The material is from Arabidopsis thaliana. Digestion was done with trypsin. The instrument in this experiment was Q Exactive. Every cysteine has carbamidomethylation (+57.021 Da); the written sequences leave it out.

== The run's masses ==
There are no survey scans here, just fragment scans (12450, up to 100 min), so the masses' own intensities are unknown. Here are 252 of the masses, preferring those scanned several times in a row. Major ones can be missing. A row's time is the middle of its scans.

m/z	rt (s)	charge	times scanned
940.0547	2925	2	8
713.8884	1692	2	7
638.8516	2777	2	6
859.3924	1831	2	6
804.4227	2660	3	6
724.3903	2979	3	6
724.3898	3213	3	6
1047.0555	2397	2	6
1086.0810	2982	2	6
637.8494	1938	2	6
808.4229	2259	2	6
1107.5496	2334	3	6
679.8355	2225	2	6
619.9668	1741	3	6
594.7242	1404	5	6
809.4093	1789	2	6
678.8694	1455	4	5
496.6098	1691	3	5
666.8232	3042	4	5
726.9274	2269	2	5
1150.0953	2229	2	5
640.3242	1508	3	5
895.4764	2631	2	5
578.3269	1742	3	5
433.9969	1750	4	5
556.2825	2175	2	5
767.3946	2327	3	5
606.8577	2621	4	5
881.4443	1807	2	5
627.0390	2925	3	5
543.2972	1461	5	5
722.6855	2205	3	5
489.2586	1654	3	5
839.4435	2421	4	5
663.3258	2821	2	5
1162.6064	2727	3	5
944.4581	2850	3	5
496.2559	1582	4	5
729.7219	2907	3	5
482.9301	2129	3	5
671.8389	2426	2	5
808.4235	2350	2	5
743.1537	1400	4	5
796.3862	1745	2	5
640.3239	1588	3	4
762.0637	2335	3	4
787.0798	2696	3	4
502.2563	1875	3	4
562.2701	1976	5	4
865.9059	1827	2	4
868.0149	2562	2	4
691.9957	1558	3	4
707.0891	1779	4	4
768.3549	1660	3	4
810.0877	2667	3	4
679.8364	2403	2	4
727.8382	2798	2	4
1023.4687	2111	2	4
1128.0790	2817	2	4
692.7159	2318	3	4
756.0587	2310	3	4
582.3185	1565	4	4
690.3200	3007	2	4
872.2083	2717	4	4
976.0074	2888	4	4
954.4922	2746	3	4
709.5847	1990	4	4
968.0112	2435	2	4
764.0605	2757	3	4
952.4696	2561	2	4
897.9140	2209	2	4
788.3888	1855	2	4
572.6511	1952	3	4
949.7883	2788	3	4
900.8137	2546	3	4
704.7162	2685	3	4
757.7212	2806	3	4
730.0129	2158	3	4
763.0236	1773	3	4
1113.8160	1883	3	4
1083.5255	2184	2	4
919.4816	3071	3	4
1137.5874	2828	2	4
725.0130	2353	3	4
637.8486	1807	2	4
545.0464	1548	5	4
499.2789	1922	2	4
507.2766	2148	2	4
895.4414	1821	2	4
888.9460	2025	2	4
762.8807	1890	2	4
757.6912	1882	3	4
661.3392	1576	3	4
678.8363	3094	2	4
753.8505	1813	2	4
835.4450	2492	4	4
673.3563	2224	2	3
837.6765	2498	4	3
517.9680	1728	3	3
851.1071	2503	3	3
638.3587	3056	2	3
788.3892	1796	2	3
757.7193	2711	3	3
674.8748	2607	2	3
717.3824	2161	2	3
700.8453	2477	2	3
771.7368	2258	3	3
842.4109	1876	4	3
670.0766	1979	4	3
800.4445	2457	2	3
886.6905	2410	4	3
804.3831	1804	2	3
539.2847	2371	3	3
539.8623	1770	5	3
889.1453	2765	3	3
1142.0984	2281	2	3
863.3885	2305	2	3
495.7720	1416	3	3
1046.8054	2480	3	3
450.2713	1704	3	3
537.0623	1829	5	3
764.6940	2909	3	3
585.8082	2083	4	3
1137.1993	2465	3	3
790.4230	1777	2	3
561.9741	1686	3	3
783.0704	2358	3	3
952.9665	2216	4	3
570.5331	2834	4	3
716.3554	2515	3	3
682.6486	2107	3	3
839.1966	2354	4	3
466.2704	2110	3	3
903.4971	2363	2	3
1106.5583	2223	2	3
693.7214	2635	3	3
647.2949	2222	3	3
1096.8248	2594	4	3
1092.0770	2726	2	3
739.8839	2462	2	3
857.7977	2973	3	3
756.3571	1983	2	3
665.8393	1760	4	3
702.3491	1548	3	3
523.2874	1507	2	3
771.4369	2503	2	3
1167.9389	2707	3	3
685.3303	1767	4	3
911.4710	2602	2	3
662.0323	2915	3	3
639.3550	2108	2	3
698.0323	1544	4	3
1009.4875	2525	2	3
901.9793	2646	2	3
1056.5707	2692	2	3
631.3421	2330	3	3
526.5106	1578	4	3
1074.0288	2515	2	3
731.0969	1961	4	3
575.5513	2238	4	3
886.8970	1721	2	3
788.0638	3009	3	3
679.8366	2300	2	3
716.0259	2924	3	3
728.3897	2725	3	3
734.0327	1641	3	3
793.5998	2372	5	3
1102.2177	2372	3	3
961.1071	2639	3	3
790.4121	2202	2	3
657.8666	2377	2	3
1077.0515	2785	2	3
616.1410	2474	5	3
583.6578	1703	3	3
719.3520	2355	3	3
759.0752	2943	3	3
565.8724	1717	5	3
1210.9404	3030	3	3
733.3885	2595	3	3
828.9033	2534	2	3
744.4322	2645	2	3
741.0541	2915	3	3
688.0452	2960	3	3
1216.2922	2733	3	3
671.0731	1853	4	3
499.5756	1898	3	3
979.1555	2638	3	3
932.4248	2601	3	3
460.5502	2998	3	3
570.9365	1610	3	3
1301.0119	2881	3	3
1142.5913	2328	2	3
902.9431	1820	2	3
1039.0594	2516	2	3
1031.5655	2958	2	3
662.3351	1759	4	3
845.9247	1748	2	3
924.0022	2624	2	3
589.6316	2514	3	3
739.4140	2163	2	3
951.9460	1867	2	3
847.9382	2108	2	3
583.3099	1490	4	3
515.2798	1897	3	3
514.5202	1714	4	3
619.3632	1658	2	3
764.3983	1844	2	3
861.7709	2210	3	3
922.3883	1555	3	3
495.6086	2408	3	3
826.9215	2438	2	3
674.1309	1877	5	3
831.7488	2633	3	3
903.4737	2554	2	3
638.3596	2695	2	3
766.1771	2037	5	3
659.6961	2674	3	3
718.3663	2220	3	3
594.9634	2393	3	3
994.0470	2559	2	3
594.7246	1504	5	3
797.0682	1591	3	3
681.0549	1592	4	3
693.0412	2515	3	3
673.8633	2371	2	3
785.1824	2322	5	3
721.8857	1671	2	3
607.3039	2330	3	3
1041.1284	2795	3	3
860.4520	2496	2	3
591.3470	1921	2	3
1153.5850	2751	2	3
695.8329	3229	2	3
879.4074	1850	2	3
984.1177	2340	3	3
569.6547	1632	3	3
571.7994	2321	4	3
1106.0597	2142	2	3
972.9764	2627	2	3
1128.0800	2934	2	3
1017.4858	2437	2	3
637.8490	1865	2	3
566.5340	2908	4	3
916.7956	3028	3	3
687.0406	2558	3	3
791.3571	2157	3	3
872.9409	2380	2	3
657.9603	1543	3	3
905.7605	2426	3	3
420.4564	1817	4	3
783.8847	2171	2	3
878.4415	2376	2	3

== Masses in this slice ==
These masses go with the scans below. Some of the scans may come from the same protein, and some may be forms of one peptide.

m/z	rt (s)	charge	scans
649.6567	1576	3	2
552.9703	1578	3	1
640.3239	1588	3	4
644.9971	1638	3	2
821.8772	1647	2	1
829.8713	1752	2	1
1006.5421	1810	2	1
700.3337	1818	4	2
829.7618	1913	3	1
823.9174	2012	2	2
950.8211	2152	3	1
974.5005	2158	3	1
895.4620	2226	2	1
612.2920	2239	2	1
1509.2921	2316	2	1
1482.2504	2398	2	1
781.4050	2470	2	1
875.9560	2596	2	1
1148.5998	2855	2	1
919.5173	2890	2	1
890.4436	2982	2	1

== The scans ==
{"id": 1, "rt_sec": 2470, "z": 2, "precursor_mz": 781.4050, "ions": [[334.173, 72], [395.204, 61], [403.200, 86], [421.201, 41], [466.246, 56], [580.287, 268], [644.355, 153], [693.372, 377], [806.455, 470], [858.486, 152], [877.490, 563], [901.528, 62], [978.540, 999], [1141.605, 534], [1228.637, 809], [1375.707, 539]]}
Identified fragments: [(978.540, "y9+"), (1228.637, "y11+"), (877.490, "y8+"), (1375.707, "y12+"), (1141.605, "y10+"), (806.455, "y7+"), (693.372, "y6+"), (580.287, "y5+"), (403.200, "b4-H2O+"), (395.204, "y3+"), (466.246, "y4+")]
Suggested sequence: SVFSYTALINAYGR
Reliability: 99%

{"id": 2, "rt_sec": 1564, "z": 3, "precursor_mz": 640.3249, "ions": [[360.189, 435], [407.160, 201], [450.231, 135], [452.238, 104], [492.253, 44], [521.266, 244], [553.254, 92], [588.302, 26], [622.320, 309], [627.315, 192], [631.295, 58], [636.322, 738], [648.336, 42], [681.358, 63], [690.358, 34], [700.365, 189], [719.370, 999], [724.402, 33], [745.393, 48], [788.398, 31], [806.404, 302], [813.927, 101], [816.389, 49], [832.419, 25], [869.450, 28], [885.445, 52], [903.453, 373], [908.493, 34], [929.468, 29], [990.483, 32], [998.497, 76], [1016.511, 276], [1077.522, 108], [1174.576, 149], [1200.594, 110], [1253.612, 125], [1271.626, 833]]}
Identified fragments: [(719.370, "y7+"), (1271.626, "y13+"), (636.322, "y13++"), (360.189, "y7++"), (903.453, "y9+"), (622.320, "y6+"), (806.404, "y8+"), (1016.511, "b9+"), (521.266, "y5+"), (407.160, "b3+"), (627.315, "y13-H2O++"), (700.365, "y14++"), (1174.576, "y12+"), (450.231, "y4+"), (1253.612, "y13-H2O+"), (1200.594, "b11+"), (1077.522, "y11+"), (452.238, "y9++"), (813.927, "y16++"), (998.497, "b9-H2O+"), (885.445, "y9-H2O+"), (745.393, "b6+"), (648.336, "b5+"), (990.483, "y10+"), (788.398, "y8-H2O+"), (929.468, "b8+"), (869.450, "y17-H2O++")]
Suggested sequence: YENLKPPSSPSPTASSTR
Reliability: 99%

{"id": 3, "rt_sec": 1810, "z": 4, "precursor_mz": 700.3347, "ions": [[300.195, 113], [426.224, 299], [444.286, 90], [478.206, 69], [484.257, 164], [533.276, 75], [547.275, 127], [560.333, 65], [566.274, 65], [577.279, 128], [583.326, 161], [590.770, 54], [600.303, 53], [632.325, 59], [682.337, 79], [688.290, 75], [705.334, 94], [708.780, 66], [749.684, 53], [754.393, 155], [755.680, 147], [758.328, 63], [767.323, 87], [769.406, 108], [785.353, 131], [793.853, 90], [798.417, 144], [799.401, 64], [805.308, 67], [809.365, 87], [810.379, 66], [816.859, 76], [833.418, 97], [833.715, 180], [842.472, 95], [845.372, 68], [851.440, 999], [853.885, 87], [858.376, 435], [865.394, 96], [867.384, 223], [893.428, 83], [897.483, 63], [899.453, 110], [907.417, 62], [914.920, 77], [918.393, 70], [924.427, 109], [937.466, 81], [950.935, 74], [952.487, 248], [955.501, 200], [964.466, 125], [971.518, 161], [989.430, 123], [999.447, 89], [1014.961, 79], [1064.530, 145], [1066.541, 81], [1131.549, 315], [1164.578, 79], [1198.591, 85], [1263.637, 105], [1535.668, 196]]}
Identified fragments: nothing assigned
Suggested sequence: not identified

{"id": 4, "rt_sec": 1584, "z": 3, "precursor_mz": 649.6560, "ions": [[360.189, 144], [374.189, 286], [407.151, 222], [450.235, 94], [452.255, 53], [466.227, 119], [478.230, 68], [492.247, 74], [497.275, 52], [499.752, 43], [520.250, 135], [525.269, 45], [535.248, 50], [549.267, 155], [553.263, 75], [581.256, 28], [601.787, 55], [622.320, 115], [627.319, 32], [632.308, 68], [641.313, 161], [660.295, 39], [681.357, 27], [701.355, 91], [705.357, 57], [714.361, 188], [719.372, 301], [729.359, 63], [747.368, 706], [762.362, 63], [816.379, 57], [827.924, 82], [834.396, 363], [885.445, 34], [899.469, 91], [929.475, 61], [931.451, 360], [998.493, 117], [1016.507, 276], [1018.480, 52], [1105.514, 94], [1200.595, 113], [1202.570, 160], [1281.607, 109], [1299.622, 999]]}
Identified fragments: [(1299.622, "y13+"), (747.368, "y7+"), (834.396, "y8+"), (931.451, "y9+"), (374.189, "y7++"), (1016.507, "b9+"), (407.151, "b3+"), (714.361, "y14++"), (641.313, "y13-H2O++"), (1202.570, "y12+"), (549.267, "y5+"), (520.250, "b4+"), (466.227, "y9++"), (998.493, "b9-H2O+"), (1200.595, "b11+"), (1281.607, "y13-H2O+"), (1105.514, "y11+"), (827.924, "y16++"), (553.263, "y11++"), (492.247, "a4+"), (478.230, "y4+"), (632.308, "y6-H2O+"), (729.359, "y7-H2O+"), (929.475, "b8+"), (816.379, "y8-H2O+"), (705.357, "y14-H2O++"), (601.787, "y12++"), (1018.480, "y10+"), (499.752, "b9-H2O++")]
Suggested sequence: YENLKPPSSPSPTAS[Formyl]STR
Reliability: 35%
Runners-up: YENLKPPSSPSPTASS[Formyl]TR (35%); YENLKPPSSPSPTASST[Formyl]R (15%); other (15%)

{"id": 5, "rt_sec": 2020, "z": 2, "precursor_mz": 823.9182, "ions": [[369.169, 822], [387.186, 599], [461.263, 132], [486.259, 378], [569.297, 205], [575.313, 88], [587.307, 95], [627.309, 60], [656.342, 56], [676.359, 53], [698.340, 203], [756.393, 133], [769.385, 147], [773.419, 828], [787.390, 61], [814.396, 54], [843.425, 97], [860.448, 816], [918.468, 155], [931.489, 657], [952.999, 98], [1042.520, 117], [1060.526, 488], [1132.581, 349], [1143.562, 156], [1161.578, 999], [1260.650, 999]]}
Identified fragments: [(1260.650, "y12+"), (1161.578, "y11+"), (773.419, "y7+"), (860.448, "y8+"), (931.489, "y9+"), (387.186, "b4+"), (1060.526, "y10+"), (486.259, "b5+"), (569.297, "b6-H2O+"), (698.340, "b7-H2O+"), (1143.562, "y11-H2O+"), (769.385, "b8-H2O+"), (756.393, "y7-NH3+"), (1042.520, "y10-H2O+"), (843.425, "y8-NH3+"), (587.307, "b6+"), (575.313, "y5+"), (787.390, "b8+"), (627.309, "internal PTNLNS"), (676.359, "y6+")]
Suggested sequence: [Acetyl]-ASSVVTEASPTNLNSK
Reliability: 85%
Runners-up: other (15%)

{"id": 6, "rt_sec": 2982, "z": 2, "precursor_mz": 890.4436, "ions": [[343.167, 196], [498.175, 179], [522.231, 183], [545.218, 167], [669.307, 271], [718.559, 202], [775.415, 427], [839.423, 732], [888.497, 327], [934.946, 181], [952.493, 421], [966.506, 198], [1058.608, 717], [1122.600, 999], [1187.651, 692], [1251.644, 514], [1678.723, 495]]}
Identified fragments: [(1122.600, "y10+"), (839.423, "y7+"), (1058.608, "y10-CH4SO+"), (1187.651, "y11-CH4SO+"), (1251.644, "y11+"), (775.415, "y7-CH4SO+"), (952.493, "y8+"), (888.497, "y8-CH4SO+"), (669.307, "y5+"), (343.167, "b4+"), (522.231, "y4+")]
Suggested sequence: GGLDWEGLLGLFAEM[Oxidation]R
Reliability: 90%

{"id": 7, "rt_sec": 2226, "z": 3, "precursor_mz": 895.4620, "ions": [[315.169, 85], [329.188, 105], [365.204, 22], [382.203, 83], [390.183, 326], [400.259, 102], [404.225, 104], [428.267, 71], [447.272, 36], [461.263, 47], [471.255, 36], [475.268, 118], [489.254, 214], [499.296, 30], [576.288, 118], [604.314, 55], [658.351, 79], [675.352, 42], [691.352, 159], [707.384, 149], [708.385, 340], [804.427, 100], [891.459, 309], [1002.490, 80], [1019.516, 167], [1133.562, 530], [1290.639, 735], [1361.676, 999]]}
Identified fragments: nothing assigned
Suggested sequence: unidentified

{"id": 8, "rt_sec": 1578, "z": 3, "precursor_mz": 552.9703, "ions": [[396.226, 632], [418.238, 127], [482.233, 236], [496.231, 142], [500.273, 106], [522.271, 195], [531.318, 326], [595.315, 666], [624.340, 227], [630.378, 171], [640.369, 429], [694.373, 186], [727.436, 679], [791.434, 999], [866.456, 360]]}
Identified fragments: [(791.434, "y7+"), (727.436, "y7-CH4SO+"), (595.315, "y5+"), (396.226, "y7++"), (640.369, "b6+"), (866.456, "b8+"), (531.318, "y5-CH4SO+"), (482.233, "y4+"), (694.373, "y6+"), (500.273, "y9-H2O++")]
Suggested sequence: LEKPATPEPVISTM[Oxidation]K
Reliability: 90%

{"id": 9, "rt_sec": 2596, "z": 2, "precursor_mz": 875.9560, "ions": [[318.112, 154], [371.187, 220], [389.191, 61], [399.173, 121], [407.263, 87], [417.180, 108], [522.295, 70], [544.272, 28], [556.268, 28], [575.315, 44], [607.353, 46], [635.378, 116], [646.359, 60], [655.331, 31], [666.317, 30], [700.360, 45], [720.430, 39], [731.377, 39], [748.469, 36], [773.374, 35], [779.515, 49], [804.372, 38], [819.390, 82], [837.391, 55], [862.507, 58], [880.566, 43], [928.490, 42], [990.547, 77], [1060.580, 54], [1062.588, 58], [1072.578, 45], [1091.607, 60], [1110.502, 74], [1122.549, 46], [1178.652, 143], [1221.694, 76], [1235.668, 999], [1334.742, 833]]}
Identified fragments: [(1235.668, "y11+"), (1334.742, "y12+"), (318.112, "b3+"), (1178.652, "y10+"), (399.173, "b4-H2O+"), (635.378, "y5+"), (417.180, "b4+"), (407.263, "y3+"), (990.547, "y8+"), (522.295, "y4+"), (1091.607, "y9+"), (862.507, "y7+"), (748.469, "y6+")]
Suggested sequence: EMGVVGSTQNILDFIK
Reliability: 99%

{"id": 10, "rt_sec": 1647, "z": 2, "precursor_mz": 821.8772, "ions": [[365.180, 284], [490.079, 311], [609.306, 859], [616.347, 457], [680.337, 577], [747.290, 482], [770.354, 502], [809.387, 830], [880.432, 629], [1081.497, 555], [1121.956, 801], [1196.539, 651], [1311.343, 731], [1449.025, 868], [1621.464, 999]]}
Identified fragments: [(609.306, "y5+"), (809.387, "y7+"), (1196.539, "y11+"), (880.432, "y8+"), (680.337, "y6+"), (1081.497, "y10+"), (616.347, "y6-CH4SO+")]
Suggested sequence: LSVM[Oxidation]DSNAEASSM[Oxidation]IR
Reliability: 90%

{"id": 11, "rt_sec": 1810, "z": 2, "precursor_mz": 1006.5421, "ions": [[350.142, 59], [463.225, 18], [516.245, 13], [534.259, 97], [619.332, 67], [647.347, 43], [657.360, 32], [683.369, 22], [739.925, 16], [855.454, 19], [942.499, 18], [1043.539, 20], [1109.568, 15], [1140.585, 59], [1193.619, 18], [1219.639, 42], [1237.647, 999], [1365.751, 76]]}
Identified fragments: [(1237.647, "y13+"), (534.259, "b5+"), (1365.751, "y14+"), (619.332, "y13++"), (1140.585, "y12+"), (647.347, "b6+"), (1219.639, "y13-H2O+"), (657.360, "y7+"), (683.369, "y14++"), (1043.539, "y11+"), (855.454, "y9+"), (463.225, "internal IYAD"), (942.499, "y10+"), (739.925, "y15++"), (516.245, "b5-H2O+")]
Suggested sequence: AIYADLKPPTSPTPASTGPK
Reliability: 90%

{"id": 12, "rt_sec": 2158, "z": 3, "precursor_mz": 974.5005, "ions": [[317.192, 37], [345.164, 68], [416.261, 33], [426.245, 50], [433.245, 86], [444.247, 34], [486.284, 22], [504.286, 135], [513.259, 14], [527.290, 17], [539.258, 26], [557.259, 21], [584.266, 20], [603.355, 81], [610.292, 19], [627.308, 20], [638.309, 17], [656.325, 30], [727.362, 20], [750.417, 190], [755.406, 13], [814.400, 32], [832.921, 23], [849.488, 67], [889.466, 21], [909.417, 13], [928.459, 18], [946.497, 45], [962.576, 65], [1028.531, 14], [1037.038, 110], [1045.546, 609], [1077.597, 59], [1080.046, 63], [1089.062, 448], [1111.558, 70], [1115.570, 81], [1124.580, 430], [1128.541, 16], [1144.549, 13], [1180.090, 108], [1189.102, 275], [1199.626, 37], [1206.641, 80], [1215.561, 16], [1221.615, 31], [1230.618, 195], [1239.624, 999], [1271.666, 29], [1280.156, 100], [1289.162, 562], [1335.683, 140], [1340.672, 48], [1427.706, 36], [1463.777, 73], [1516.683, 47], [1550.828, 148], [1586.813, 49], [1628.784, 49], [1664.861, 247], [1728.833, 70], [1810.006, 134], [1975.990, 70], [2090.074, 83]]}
Identified fragments: [(1239.624, "y24++"), (1045.546, "y20++"), (1289.162, "y25++"), (1089.062, "y21++"), (1124.580, "y22++"), (1189.102, "y23++"), (1664.861, "y16+"), (1230.618, "y24-H2O++"), (750.417, "y8+"), (1550.828, "y15+"), (1335.683, "y13+"), (504.286, "y6+"), (1037.038, "y20-NH3++"), (1180.090, "y23-H2O++"), (1280.156, "y25-H2O++"), (433.245, "y5+"), (2090.074, "y20+"), (1115.570, "y22-H2O++"), (603.355, "y7+"), (1206.641, "y12+"), (1463.777, "y14+"), (1975.990, "y19-NH3+"), (849.488, "y9+"), (962.576, "y10+"), (1080.046, "y21-H2O++"), (1077.597, "y11+"), (1586.813, "b16+"), (946.497, "y18++"), (444.247, "b5+"), (814.400, "b9-H2O+"), (656.325, "b7-H2O+"), (832.921, "y16++"), (889.466, "y17++"), (627.308, "internal PTNLNS"), (727.362, "b8-H2O+"), (527.290, "b6-H2O+"), (1144.549, "b12+")]
Suggested sequence: ASSVVTEASPTNLNSKEEDLVFVAGATGK
Reliability: 99%

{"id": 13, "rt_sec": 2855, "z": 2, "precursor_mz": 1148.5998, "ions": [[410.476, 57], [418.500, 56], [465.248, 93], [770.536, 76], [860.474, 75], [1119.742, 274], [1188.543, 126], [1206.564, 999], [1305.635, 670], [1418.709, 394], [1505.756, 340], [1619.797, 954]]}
Identified fragments: [(1206.564, "y12+"), (1619.797, "y16+"), (1305.635, "y13+"), (1418.709, "y14+"), (1505.756, "y15+"), (860.474, "b8-H2O+")]
Suggested sequence: LVFGFLNSLVGSESEELAAASR
Reliability: 60%
Runners-up: other (40%)

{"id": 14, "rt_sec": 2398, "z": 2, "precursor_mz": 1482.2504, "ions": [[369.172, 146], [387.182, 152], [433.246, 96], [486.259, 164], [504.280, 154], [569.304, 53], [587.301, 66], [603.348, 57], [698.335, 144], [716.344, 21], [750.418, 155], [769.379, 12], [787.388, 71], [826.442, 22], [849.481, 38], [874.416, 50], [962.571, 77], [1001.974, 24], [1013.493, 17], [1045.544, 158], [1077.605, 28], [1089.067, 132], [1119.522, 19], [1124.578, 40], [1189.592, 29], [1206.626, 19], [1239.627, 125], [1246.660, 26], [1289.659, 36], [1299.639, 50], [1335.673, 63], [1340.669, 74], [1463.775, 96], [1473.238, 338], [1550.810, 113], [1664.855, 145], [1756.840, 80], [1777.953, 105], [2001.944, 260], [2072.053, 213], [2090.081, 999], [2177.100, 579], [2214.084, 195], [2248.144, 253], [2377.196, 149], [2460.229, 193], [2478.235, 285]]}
Relative to scan 12, this peptide measures about 42.01 Da heavier. Shared peaks include scan 12's y14+, y15+, y16+, y20+, y20++, y21++, y22++ and y24++. Shifted by that mass: that scan's b5+ to 486.259.
Identified fragments: [(2090.081, "y20+"), (2177.100, "y21+"), (1473.238, "prec-H2O++"), (2478.235, "y24+"), (2001.944, "b19+"), (2248.144, "y22+"), (2072.053, "y20-H2O+"), (2214.084, "b21+"), (2460.229, "b23+"), (486.259, "b5+"), (1045.544, "y20++"), (750.418, "y8+"), (504.280, "y6+"), (387.182, "b4+"), (2377.196, "y23+"), (369.172, "b4-H2O+"), (1664.855, "y16+"), (698.335, "b7-H2O+"), (1089.067, "y21++"), (1239.627, "y24++"), (1550.810, "y15+"), (1777.953, "y17+"), (433.246, "y5+"), (1463.775, "y14+"), (962.571, "y10+"), (787.388, "b8+"), (587.301, "b6+"), (1335.673, "y13+"), (603.348, "y7+"), (569.304, "b6-H2O+"), (1299.639, "b13+"), (874.416, "b9+"), (1124.578, "y22++"), (849.481, "y9+"), (1189.592, "y12-NH3+"), (1077.605, "y11+"), (716.344, "b7+"), (1206.626, "y12+"), (769.379, "b8-H2O+")]
Suggested sequence: [Acetyl]-ASSVVTEASPTNLNSKEEDLVFVAGATGK
Reliability: 80%
Runners-up: other (20%)

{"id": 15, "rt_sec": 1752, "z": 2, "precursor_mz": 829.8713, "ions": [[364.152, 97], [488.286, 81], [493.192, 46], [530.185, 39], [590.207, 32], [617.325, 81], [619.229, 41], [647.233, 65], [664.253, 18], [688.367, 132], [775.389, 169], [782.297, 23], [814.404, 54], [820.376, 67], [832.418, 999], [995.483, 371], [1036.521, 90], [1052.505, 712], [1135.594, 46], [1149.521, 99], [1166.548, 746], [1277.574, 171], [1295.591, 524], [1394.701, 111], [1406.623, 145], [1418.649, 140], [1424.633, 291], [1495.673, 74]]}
Identified fragments: [(832.418, "y8+"), (1166.548, "y11+"), (1052.505, "y10+"), (1295.591, "y12+"), (995.483, "y9+"), (1424.633, "y13+"), (1277.574, "y12-H2O+"), (1406.623, "y13-H2O+"), (688.367, "y6+"), (1149.521, "y11-NH3+"), (364.152, "b3+"), (488.286, "y4+"), (617.325, "y5+"), (1495.673, "y14+"), (647.233, "b6-NH3+"), (814.404, "y8-H2O+"), (493.192, "b4+"), (590.207, "b5-NH3+")]
Suggested sequence: YAEENGYGSAEEAIR
Reliability: 99%

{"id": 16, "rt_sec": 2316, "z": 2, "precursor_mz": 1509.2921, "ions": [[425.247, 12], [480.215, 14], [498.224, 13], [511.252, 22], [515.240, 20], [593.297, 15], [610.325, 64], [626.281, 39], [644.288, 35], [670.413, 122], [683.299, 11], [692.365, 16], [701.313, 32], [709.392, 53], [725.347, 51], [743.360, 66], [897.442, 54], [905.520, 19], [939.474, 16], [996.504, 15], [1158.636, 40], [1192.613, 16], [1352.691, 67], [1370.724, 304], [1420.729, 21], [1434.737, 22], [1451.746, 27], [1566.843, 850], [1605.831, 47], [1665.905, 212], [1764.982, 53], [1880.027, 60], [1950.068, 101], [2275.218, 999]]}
Identified fragments: [(2275.218, "y22+"), (1566.843, "y15+"), (1370.724, "y13+"), (1665.905, "y16+"), (670.413, "y6+"), (1950.068, "y19+"), (1352.691, "b13+"), (743.360, "b7+"), (610.325, "internal PVEANV"), (1764.982, "y17+"), (725.347, "b7-H2O+"), (1158.636, "y11+"), (626.281, "b6-H2O+"), (644.288, "b6+"), (1451.746, "b14+"), (1434.737, "b14-NH3+"), (511.252, "internal PVEAN"), (939.474, "b9+"), (498.224, "b5-H2O+")]
Suggested sequence: EVDATQVPVEANVVPVPDSTSNVPVVEVK
Reliability: 90%

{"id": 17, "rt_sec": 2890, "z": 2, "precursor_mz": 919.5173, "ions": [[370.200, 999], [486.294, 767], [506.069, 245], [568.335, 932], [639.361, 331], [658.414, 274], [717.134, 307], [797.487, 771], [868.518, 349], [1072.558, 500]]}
Identified fragments: [(370.200, "b3+"), (568.335, "b5+"), (797.487, "y7+"), (486.294, "y4+"), (868.518, "y8+")]
Suggested sequence: [Formyl]-IVEVVAETTAPLTPIEK
Reliability: 40%
Runners-up: other (60%)

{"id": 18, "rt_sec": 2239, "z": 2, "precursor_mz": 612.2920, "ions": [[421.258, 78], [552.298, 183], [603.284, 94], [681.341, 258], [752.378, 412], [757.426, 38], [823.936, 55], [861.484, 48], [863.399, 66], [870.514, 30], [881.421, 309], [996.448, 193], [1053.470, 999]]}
Identified fragments: [(1053.470, "y9+"), (752.378, "y6+"), (881.421, "y7+"), (681.341, "y5+"), (996.448, "y8+"), (552.298, "y4+"), (603.284, "prec-H2O++"), (421.258, "y3+")]
Suggested sequence: GLGDEAEMVFR
Reliability: 99%

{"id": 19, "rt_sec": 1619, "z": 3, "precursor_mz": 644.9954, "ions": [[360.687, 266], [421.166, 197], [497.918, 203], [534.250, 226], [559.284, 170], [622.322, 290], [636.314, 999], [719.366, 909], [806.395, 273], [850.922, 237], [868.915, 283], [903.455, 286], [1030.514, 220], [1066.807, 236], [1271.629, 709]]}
Identified fragments: [(636.314, "y13++"), (719.366, "y7+"), (1271.629, "y13+"), (622.322, "y6+"), (903.455, "y9+"), (806.395, "y8+"), (534.250, "b4+"), (1030.514, "b9+"), (421.166, "b3+")]
Suggested sequence: YE[Methyl]NLKPPSSPSPTASSTR
Reliability: 30%
Runners-up: YENLK[Methyl]PPSSPSPTASSTR (5%); other (65%)

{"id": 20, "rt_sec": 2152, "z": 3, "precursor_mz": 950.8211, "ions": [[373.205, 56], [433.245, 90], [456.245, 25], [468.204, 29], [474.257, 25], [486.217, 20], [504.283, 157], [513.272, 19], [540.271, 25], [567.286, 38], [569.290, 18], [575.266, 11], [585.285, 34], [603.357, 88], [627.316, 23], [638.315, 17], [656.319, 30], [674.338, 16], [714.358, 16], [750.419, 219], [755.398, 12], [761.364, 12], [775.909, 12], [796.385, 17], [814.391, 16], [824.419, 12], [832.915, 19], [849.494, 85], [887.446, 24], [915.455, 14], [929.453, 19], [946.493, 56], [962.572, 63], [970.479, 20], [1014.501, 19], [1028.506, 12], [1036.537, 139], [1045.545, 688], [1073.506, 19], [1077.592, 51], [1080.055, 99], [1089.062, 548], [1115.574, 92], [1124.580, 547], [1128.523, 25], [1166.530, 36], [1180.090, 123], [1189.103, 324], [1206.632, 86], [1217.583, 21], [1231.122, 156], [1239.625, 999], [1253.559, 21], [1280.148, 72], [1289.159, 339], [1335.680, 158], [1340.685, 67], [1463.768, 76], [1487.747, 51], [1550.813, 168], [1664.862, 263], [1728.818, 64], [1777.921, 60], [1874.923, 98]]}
Against scan 12, the neutral mass is about 71.04 Da lighter. Shared peaks include scan 12's y16++, y18++, y20++, y21++, y22++, y23++, y24++ and y25++. Moved by the same mass: that scan's b5+ to 373.205 (b4+ here), b12+ to 1073.506 (b11+ here).
Identified fragments: [(1239.625, "y24++"), (1045.545, "y20++"), (1089.062, "y21++"), (1124.580, "y22++"), (1289.159, "y25++"), (1189.103, "y23++"), (1664.862, "y16+"), (750.419, "y8+"), (1550.813, "y15+"), (1335.680, "y13+"), (504.283, "y6+"), (1231.122, "y24-NH3++"), (1036.537, "y20-H2O++"), (1180.090, "y23-H2O++"), (1080.055, "y21-H2O++"), (1874.923, "y18-NH3+"), (1115.574, "y22-H2O++"), (433.245, "y5+"), (603.357, "y7+"), (1206.632, "y12+"), (849.494, "y9+"), (1463.768, "y14+"), (1280.148, "y25-H2O++"), (962.572, "y10+"), (1777.921, "y17+"), (946.493, "y18++"), (373.205, "b4+"), (1077.592, "y11+"), (585.285, "b6-H2O+"), (656.319, "b7-H2O+"), (474.257, "b5+"), (456.245, "b5-H2O+"), (887.446, "b17++"), (627.316, "internal PTNLNS"), (1073.506, "b11+"), (832.915, "y16++"), (674.338, "b7+"), (814.391, "b16-NH3++"), (824.419, "y16-NH3++"), (775.909, "y15++"), (761.364, "b8+")]
Suggested sequence: SSVVTEASPTNLNSKEEDLVFVAGATGK
Reliability: 99%

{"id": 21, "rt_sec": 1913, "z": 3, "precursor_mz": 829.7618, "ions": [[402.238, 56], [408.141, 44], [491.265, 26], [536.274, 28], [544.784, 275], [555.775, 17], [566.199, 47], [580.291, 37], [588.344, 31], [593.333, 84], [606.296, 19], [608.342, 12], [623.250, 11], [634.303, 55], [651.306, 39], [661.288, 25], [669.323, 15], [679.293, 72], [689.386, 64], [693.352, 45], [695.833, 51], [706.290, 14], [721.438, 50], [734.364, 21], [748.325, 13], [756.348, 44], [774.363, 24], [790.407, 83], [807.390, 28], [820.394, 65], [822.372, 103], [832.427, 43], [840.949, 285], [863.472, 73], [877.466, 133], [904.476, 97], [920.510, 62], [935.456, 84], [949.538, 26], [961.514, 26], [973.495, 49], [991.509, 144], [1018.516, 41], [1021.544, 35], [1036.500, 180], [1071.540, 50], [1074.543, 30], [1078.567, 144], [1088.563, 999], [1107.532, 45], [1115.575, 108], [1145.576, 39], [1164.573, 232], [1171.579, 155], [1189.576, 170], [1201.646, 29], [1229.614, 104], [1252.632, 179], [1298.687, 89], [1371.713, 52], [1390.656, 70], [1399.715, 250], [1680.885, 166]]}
Identified fragments: [(1088.563, "y11+"), (840.949, "y17++"), (544.784, "y11++"), (1399.715, "b13+"), (1189.576, "b11+"), (1680.885, "y17+"), (991.509, "y10+"), (877.466, "y9+"), (1298.687, "y13+"), (593.333, "internal PPTSPI"), (679.293, "b6+"), (689.386, "y7+"), (402.238, "y4+"), (1371.713, "a13+"), (1071.540, "y11-NH3+"), (973.495, "y10-H2O+"), (408.141, "internal YED"), (832.427, "y17-NH3++"), (1201.646, "y12+"), (536.274, "y11-NH3++"), (807.390, "b7+"), (661.288, "b6-H2O+")]
Suggested sequence: ASYEDLKPPTSPIPNSTTSVSPAK
Reliability: 90%

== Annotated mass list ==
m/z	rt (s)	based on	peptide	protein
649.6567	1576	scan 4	YENLKPPSSPSPTAS[Formyl]STR (site uncertain)	TIC62
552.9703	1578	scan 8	LEKPATPEPVISTM[Oxidation]K	PDIL1-3
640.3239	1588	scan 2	YENLKPPSSPSPTASSTR	TIC62
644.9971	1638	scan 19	YE[Methyl]NLKPPSSPSPTASSTR (only a guess)	TIC62, if the peptide is right
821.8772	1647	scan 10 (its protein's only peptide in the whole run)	LSVM[Oxidation]DSNAEASSM[Oxidation]IR	NUP93A (rests on one peptide)
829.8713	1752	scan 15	YAEENGYGSAEEAIR	THIC
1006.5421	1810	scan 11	AIYADLKPPTSPTPASTGPK	TIC62
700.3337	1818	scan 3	no label	-
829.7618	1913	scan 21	ASYEDLKPPTSPIPNSTTSVSPAK	TIC62
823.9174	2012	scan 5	[Acetyl]-ASSVVTEASPTNLNSK	TIC62
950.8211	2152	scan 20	SSVVTEASPTNLNSKEEDLVFVAGATGK	TIC62
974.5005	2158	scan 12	ASSVVTEASPTNLNSKEEDLVFVAGATGK	TIC62
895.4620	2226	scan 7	no label	-
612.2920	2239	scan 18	GLGDEAEMVFR	PTAC2
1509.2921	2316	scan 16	EVDATQVPVEANVVPVPDSTSNVPVVEVK	TIC62
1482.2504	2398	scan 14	[Acetyl]-ASSVVTEASPTNLNSKEEDLVFVAGATGK (uncertain)	TIC62, if the peptide is right
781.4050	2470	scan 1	SVFSYTALINAYGR	PTAC2
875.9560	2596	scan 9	EMGVVGSTQNILDFIK	QS
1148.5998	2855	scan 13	LVFGFLNSLVGSESEELAAASR (uncertain)	PDIL1-3, if the peptide is right
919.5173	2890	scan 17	[Formyl]-IVEVVAETTAPLTPIEK (only a guess)	TIC62, if the peptide is right
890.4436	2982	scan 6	GGLDWEGLLGLFAEM[Oxidation]R	PTAC2

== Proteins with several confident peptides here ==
- Scans 1, 6 and 18: 3 peptides of Pentatricopeptide repeat-containing protein At1g74850, chloroplastic (PTAC2, Q9S7Q2). These scans cover residues 175-188, 224-239 and 261-271 of its 862 residues.
- Scans 2, 4, 5, 11, 12, 16, 20 and 21: 7 peptides of Protein TIC 62, chloroplastic (TIC62, Q8H0U5). These scans cover residues 64-92, 381-404, 407-435, 451-468 and 537-556 of its 641 residues. Scans 14, 17 and 19 may belong here too.